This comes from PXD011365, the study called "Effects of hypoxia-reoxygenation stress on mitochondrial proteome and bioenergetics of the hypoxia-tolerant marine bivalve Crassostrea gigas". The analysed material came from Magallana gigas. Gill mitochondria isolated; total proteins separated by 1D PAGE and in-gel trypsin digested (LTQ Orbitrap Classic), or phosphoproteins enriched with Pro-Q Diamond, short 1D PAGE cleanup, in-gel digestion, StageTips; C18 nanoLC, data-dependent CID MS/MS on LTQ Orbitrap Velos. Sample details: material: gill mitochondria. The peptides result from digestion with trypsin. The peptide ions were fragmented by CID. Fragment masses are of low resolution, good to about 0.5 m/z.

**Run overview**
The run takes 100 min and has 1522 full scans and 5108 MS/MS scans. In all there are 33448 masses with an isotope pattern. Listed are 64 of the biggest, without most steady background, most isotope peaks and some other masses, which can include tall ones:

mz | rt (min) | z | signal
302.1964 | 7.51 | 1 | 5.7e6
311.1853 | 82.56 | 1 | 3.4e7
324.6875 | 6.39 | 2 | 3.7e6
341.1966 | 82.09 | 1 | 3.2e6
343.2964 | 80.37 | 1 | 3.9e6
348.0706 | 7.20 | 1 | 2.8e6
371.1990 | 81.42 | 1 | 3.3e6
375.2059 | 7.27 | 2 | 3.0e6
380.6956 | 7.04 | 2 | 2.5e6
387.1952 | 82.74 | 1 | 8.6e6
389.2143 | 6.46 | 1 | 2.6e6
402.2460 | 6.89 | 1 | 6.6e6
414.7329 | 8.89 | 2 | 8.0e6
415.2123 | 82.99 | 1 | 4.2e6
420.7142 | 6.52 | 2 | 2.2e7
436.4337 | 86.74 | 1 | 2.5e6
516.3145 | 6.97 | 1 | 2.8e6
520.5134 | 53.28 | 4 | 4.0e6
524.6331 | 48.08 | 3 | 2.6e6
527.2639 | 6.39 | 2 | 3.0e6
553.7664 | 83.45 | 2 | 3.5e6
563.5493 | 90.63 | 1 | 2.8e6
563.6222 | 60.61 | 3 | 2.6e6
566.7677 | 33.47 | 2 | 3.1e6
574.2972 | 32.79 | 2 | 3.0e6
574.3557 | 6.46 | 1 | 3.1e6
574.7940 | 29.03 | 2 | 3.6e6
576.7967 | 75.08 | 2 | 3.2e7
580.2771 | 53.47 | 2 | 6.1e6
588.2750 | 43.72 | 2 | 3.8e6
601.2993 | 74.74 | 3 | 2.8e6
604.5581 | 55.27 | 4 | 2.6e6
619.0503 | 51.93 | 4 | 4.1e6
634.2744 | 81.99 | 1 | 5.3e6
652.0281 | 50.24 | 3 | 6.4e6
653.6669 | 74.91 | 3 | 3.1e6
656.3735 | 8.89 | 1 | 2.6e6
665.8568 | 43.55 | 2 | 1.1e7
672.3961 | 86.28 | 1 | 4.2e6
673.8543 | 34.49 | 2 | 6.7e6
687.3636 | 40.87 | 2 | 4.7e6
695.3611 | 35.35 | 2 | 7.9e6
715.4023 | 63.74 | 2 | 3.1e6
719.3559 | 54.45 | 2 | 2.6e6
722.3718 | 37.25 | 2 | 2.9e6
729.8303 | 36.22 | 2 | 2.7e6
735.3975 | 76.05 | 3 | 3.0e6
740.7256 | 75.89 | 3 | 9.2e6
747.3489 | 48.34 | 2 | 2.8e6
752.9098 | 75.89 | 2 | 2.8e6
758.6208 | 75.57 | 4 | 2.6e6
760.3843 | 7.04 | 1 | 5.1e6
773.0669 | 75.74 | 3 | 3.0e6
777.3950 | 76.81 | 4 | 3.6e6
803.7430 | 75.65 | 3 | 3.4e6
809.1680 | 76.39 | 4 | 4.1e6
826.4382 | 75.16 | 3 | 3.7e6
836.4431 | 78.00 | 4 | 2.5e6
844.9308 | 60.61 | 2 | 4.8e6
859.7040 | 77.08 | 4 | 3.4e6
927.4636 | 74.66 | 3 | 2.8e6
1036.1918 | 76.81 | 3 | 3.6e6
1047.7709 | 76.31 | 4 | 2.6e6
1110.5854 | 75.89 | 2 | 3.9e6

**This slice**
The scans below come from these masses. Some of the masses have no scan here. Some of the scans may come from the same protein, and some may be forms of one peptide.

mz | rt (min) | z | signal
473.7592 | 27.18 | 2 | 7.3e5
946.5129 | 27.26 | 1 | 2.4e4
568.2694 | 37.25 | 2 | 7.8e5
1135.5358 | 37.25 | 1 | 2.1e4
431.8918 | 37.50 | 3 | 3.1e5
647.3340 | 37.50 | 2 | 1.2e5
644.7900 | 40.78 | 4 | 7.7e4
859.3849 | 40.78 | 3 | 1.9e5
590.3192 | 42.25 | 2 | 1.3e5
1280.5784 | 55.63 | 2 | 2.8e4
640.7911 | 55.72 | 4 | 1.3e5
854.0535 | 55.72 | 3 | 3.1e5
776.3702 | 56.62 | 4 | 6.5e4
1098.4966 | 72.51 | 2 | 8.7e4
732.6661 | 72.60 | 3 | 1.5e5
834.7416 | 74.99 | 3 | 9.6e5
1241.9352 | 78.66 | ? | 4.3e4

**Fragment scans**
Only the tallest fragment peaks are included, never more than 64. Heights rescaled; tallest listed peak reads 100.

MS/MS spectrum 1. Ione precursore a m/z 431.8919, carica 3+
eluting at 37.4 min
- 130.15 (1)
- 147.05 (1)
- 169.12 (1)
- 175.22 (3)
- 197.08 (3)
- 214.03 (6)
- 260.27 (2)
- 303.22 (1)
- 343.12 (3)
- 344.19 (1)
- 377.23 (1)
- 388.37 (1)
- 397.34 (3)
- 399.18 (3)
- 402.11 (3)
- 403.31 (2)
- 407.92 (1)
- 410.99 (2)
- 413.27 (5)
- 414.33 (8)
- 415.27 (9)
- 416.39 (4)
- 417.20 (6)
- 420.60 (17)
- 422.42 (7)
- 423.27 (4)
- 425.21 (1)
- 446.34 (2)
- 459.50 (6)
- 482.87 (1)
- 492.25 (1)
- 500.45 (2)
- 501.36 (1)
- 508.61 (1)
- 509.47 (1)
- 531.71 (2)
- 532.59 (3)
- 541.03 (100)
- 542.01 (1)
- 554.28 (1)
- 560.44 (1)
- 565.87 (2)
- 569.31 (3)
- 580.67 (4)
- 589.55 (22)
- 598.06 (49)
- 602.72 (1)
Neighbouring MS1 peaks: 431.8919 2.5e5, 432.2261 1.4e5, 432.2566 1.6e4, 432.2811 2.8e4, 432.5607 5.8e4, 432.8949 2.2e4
Fragment matches:
* 459.50 = y7++
* 541.03 = y8++
* 598.06 = y9++
* 214.03 = b2
* 197.08 = b2-NH3
Possible identities: {"VNYDKNNWLK": "confident, 99%"}
From: Aminopeptidase N (A0A8W8MFB7, Magallana gigas)

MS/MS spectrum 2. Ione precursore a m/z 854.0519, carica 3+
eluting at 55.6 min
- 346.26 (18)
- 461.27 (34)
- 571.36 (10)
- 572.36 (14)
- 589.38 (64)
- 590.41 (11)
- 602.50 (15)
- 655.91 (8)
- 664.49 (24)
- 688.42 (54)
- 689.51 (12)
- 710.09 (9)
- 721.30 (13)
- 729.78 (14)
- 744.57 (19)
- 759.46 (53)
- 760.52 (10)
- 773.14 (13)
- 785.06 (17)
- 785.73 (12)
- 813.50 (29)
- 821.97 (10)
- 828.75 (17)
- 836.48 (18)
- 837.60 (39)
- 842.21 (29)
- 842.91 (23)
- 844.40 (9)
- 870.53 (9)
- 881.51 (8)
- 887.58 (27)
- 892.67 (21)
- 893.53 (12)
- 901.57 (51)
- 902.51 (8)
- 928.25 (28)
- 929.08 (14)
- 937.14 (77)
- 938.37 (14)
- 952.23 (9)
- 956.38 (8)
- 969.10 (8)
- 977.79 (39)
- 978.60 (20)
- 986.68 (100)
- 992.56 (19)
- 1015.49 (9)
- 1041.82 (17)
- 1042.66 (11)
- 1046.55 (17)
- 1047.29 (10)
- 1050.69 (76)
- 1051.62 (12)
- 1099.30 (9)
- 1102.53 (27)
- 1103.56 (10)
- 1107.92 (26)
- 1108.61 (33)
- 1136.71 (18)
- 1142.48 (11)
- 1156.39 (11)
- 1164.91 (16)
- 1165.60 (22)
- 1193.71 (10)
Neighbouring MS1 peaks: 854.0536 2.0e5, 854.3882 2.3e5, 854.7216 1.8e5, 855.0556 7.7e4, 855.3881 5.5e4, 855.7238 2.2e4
Fragment matches:
* 346.26 = y4
* 461.27 = y5
* 589.38 = y6
* 688.42 = y7
* 759.46 = y8
* 887.58 = y9
* 1015.49 = y10
* 1102.53 = y11
* 710.09 = y14++
* 1142.48 = b10
* 664.49 = b12++
* 837.60 = b15++
* 901.57 = b16++
* 937.14 = b17++
* 986.68 = b18++
* 1050.69 = b19++
* 1136.71 = b21++
* 1193.71 = b23++
* 571.36 = y6-H2O
* 590.41 = y6 isotope
* 689.51 = y7 isotope
* 760.52 = y8 isotope
* 1103.56 = y11 isotope
Possible identities: {"YGNAAHNDLWNAMSQQAVQDGGGR": "confident, 99%"}
From: Aminopeptidase N (A0A8W8MFB7, Magallana gigas)

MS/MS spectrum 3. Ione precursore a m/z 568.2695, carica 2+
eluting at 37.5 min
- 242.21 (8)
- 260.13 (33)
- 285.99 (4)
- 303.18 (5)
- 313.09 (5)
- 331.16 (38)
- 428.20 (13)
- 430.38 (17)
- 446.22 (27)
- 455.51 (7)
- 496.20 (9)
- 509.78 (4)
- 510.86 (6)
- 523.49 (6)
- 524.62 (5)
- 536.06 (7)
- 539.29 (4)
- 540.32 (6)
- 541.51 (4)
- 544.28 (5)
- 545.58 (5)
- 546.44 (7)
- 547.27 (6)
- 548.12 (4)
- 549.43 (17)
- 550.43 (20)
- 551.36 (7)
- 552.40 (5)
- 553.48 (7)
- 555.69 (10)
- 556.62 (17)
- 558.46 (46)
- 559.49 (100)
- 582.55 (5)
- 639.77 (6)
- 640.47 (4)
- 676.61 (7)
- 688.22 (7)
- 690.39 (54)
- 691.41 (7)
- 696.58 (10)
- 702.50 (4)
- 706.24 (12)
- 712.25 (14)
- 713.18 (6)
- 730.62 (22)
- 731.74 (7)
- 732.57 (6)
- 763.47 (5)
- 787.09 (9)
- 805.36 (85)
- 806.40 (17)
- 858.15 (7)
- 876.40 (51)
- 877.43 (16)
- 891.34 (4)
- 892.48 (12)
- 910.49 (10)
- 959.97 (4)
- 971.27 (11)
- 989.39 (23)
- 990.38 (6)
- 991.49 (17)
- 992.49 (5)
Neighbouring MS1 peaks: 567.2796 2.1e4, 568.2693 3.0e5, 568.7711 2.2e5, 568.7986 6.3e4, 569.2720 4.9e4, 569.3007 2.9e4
Fragment matches:
* 430.38 = y4
* 690.39 = y6
* 876.40 = y8
* 991.49 = y9
* 496.20 = y9++
* 446.22 = b5
* 706.24 = b7
* 989.39 = b10
* 428.20 = b5-H2O
* 688.22 = b7-H2O
* 303.18 = a4
* 242.21 = y2-H2O or b3-H2O
* 260.13 = b3 or y2
* 331.16 = b4 or y3
* 805.36 = y7 or b8
* 691.41 = y6 isotope
* 877.43 = y8 isotope
* 990.38 = b10 isotope
* 992.49 = y9 isotope
Possible identities: {"SGDADMEVALK": "confident, 99%"}
From: Aminopeptidase N (A0A8W8MFB7, Magallana gigas)

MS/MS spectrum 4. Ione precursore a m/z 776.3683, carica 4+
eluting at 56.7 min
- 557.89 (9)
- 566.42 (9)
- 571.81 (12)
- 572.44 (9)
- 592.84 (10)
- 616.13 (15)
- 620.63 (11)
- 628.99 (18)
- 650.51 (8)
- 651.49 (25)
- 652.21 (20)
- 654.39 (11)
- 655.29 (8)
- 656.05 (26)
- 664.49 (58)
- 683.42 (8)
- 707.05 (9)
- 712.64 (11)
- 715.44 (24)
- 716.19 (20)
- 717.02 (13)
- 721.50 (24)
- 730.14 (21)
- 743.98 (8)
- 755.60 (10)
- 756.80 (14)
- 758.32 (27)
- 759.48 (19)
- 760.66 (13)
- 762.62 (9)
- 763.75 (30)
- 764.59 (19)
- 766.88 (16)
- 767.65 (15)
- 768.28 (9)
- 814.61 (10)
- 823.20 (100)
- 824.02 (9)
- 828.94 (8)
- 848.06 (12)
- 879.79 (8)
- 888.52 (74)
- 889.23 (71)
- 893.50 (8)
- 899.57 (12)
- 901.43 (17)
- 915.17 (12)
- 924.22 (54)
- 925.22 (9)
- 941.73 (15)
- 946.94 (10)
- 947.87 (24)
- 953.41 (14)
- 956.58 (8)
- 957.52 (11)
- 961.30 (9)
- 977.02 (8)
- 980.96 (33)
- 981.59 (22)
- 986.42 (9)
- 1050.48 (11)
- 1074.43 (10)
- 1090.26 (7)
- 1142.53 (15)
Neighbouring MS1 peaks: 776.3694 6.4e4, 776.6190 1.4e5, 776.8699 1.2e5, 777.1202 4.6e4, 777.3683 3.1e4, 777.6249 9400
Compared with scan 2, this peptide measures about 542.31 Da heavier. The peaks in common include scan 2's b10, b12++, b16++ and b19++. Moved by the same mass, divided by the ion's charge: that scan's y4 to 888.52 (y9 here), y14++ to 980.96 (y19++ here).
Fragment matches:
* 888.52 = y9
* 715.44 = y14++
* 823.20 = y16++
* 924.22 = y18++
* 980.96 = y19++
* 1142.53 = b10
* 571.81 = b10++
* 628.99 = b11++
* 664.49 = b12++
* 901.43 = b16++
* 1050.48 = b19++
Possible identities: {"YGNAAHNDLWNAMSQQAVQDGGGRVTDVK": "confident, 99%"}
From: Aminopeptidase N (A0A8W8MFB7, Magallana gigas)

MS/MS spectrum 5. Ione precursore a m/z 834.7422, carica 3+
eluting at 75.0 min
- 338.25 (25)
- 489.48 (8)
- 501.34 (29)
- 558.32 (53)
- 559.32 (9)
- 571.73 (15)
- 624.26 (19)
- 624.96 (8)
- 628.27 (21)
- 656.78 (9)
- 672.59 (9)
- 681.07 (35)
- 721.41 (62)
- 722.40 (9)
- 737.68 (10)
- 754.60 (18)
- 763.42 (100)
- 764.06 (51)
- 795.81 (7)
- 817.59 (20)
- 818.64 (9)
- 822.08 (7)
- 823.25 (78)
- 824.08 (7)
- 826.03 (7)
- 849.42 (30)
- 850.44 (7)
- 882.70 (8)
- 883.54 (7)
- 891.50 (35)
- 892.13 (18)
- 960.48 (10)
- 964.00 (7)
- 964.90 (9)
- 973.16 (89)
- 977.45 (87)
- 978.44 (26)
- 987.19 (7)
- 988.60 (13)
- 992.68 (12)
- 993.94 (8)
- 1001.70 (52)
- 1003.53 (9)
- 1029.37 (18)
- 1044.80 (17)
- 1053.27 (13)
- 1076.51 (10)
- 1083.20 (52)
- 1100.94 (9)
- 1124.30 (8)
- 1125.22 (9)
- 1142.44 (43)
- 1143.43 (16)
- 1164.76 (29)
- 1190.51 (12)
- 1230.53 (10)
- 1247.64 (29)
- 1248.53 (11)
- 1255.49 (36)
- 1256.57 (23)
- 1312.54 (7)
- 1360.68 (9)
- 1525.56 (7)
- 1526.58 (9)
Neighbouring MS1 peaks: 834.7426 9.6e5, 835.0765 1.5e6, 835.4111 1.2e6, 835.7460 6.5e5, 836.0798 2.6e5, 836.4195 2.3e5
Fragment matches:
* 338.25 = y2
* 501.34 = y3
* 558.32 = y4
* 721.41 = y5
* 849.42 = y6
* 977.45 = y7
* 489.48 = y7++
* 1076.51 = y8
* 1190.51 = y9
* 1247.64 = y10
* 624.26 = y10++
* 1360.68 = y11
* 681.07 = y11++
* 737.68 = y12++
* 1053.27 = y17++
* 1029.37 = b9
* 571.73 = b10++
* 628.27 = b11++
* 656.78 = b12++
* 763.42 = b14++
* 891.50 = b16++
* 973.16 = b17++
* 1001.70 = b18++
* 1083.20 = b19++
* 1164.76 = b20++
* 960.48 = y7-NH3
* 754.60 = b14-H2O++
* 882.70 = b16-H2O++
* 964.00 = b17-H2O++
* 992.68 = b18-H2O++
* 559.32 = y4 isotope
* 722.40 = y5 isotope
* 850.44 = y6 isotope
* 978.44 = y7 isotope
* 1248.53 = y10 isotope
Possible identities: {"QGVIDTNDWIIGNVQQYGYYR": "confident, 99%"}
From: Aminopeptidase N (A0A8W8MFB7, Magallana gigas)

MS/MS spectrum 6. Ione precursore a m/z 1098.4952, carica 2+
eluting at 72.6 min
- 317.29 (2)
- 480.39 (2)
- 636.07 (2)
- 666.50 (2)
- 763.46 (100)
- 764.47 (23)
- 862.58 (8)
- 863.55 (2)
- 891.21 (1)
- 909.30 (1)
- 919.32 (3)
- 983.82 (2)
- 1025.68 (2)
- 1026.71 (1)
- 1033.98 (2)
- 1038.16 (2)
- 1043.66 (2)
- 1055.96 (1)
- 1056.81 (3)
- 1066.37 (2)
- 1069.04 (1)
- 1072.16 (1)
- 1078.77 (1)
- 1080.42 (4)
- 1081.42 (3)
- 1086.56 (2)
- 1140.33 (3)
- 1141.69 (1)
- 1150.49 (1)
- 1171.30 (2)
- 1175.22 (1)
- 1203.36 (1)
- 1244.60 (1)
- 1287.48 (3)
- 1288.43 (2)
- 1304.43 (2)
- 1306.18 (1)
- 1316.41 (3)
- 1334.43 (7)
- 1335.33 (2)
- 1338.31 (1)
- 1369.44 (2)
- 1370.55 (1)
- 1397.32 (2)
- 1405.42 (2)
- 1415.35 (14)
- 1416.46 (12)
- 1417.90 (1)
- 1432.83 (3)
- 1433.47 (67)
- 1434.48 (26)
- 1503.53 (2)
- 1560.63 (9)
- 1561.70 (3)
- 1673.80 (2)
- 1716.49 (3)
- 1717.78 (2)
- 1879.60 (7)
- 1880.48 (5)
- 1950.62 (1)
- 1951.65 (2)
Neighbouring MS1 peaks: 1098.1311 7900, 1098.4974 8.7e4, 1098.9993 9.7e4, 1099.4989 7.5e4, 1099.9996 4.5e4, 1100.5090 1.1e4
Fragment matches:
* 763.46 = y6
* 862.58 = y7
* 1025.68 = y8
* 1140.33 = y9
* 1287.48 = y10
* 1560.63 = y13
* 1673.80 = y14
* 919.32 = y15++
* 983.82 = y16++
* 1334.43 = b11
* 1433.47 = b12
* 1716.49 = b14
* 1879.60 = b15
* 1316.41 = b11-H2O
* 1415.35 = b12-H2O
* 764.47 = y6 isotope
* 863.55 = y7 isotope
* 1026.71 = y8 isotope
* 1288.43 = y10 isotope
* 1335.33 = b11 isotope
* 1434.48 = b12 isotope
* 1561.70 = y13 isotope
* 1880.48 = b15 isotope
Possible identities: {"MVEYLGSEM[Oxidation]DYVPWYAAR": "confident, 99%"}
From: Aminopeptidase N (A0A8W8MFB7, Magallana gigas)

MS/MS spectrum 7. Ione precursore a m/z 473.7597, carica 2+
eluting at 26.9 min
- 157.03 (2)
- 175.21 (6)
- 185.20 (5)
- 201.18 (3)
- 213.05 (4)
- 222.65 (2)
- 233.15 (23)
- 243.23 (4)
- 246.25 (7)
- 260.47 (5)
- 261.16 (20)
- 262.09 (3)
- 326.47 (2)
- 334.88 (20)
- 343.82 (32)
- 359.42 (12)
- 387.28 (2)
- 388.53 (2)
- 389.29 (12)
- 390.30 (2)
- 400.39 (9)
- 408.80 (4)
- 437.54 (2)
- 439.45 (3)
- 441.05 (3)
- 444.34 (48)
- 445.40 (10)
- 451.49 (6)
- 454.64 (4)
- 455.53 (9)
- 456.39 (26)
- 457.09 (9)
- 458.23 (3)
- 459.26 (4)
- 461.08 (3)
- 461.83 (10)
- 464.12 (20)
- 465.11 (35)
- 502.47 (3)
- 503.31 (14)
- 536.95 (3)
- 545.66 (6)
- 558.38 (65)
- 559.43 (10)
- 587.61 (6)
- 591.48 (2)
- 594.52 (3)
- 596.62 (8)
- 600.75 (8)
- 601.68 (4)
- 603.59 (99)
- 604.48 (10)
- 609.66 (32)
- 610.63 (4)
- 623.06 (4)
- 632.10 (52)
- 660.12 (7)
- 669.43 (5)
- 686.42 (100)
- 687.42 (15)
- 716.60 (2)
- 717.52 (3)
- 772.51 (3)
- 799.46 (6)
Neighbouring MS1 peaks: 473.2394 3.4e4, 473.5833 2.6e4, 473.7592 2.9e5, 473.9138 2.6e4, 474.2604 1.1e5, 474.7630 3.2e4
Fragment matches:
* 175.21 = y1
* 246.25 = y2
* 444.34 = y4
* 222.65 = y4++
* 558.38 = y5
* 686.42 = y6
* 343.82 = y6++
* 799.46 = y7
* 400.39 = y7++
* 261.16 = b2
* 389.29 = b3
* 503.31 = b4
* 772.51 = b7
* 669.43 = y6-NH3
* 334.88 = y6-H2O++
* 243.23 = b2-H2O
* 233.15 = a2
* 465.11 = parent-H2O++
* 390.30 = b3 isotope
* 445.40 = y4 isotope
* 559.43 = y5 isotope
* 687.42 = y6 isotope
Possible identities: {"FLQNPTAR": "confident, 99%"}
From: Aminopeptidase N (A0A8W8MFB7, Magallana gigas)

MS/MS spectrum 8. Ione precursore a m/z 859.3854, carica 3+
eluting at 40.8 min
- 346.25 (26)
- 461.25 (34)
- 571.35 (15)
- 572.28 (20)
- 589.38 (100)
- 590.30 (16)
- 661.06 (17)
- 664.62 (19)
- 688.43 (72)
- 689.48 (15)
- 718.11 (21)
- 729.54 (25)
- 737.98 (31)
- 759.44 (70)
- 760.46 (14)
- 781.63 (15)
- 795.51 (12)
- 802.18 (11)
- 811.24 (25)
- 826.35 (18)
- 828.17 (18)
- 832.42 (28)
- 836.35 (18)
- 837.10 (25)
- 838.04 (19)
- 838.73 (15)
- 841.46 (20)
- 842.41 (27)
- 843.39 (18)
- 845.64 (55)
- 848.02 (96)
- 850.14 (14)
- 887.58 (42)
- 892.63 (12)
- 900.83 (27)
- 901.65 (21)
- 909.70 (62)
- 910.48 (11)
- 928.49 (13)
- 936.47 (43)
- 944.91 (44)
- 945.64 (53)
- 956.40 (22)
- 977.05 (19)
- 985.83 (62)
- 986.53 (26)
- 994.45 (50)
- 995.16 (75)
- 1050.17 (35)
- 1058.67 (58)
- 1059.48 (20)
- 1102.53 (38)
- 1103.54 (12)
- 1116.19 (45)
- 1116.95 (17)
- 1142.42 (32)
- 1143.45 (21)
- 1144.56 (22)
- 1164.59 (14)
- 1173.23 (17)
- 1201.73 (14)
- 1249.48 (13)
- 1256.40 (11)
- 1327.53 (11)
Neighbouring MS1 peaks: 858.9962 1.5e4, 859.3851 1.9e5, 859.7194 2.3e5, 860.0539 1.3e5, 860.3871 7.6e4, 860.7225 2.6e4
Compared with scan 2, the neutral mass is about 16.00 Da heavier. The peaks in common include scan 2's b12++, y4, y5, y6, y7, y8, y9 and y11. Shifted by that mass, divided by the ion's charge: that scan's b15++ to 845.64, b16++ to 909.70, b17++ to 944.91, b18++ to 994.45, b19++ to 1058.67.
Fragment matches:
* 346.25 = y4
* 461.25 = y5
* 589.38 = y6
* 688.43 = y7
* 759.44 = y8
* 887.58 = y9
* 1102.53 = y11
* 1249.48 = y12
* 661.06 = y13++
* 718.11 = y14++
* 811.24 = y15++
* 956.40 = b9
* 1142.42 = b10
* 1327.53 = b12
* 664.62 = b12++
* 737.98 = b13++
* 781.63 = b14++
* 845.64 = b15++
* 909.70 = b16++
* 944.91 = b17++
* 994.45 = b18++
* 1058.67 = b19++
* 1116.19 = b20++
* 1144.56 = b21++
* 1173.23 = b22++
* 1201.73 = b23++
* 571.35 = y6-H2O
* 826.35 = b8-NH3
* 928.49 = a9
* 590.30 = y6 isotope
* 689.48 = y7 isotope
* 760.46 = y8 isotope
* 1103.54 = y11 isotope
* 1143.45 = b10 isotope
Possible identities: {"YGNAAHNDLWNAM[Oxidation]SQQAVQDGGGR": "confident, 99%"}
From: Aminopeptidase N (A0A8W8MFB7, Magallana gigas)

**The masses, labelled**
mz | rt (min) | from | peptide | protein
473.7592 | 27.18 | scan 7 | FLQNPTAR | Aminopeptidase N (A0A8W8MFB7)
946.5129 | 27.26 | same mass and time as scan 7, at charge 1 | FLQNPTAR | Aminopeptidase N (A0A8W8MFB7)
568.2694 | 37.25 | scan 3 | SGDADMEVALK | Aminopeptidase N (A0A8W8MFB7)
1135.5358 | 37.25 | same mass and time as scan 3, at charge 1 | SGDADMEVALK | Aminopeptidase N (A0A8W8MFB7)
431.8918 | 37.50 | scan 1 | VNYDKNNWLK | Aminopeptidase N (A0A8W8MFB7)
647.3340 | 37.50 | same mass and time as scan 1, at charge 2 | VNYDKNNWLK | Aminopeptidase N (A0A8W8MFB7)
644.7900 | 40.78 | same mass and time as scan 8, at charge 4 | YGNAAHNDLWNAM[Oxidation]SQQAVQDGGGR | Aminopeptidase N (A0A8W8MFB7)
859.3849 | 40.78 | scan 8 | YGNAAHNDLWNAM[Oxidation]SQQAVQDGGGR | Aminopeptidase N (A0A8W8MFB7)
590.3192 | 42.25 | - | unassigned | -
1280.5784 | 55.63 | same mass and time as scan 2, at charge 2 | YGNAAHNDLWNAMSQQAVQDGGGR | Aminopeptidase N (A0A8W8MFB7)
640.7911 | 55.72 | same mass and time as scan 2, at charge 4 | YGNAAHNDLWNAMSQQAVQDGGGR | Aminopeptidase N (A0A8W8MFB7)
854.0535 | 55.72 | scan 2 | YGNAAHNDLWNAMSQQAVQDGGGR | Aminopeptidase N (A0A8W8MFB7)
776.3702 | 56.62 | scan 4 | YGNAAHNDLWNAMSQQAVQDGGGRVTDVK | Aminopeptidase N (A0A8W8MFB7)
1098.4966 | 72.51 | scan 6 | MVEYLGSEM[Oxidation]DYVPWYAAR | Aminopeptidase N (A0A8W8MFB7)
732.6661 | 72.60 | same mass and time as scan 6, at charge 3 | MVEYLGSEM[Oxidation]DYVPWYAAR | Aminopeptidase N (A0A8W8MFB7)
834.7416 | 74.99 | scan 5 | QGVIDTNDWIIGNVQQYGYYR | Aminopeptidase N (A0A8W8MFB7)
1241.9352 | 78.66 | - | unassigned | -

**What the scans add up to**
- Scans 1, 2, 3, 4, 5, 6, 7 and 8: 7 peptides of Aminopeptidase N (A0A8W8MFB7, Magallana gigas). These scans cover residues 1438-1466, 1497-1504, 1551-1581 and 1611-1639 of its 3686 residues.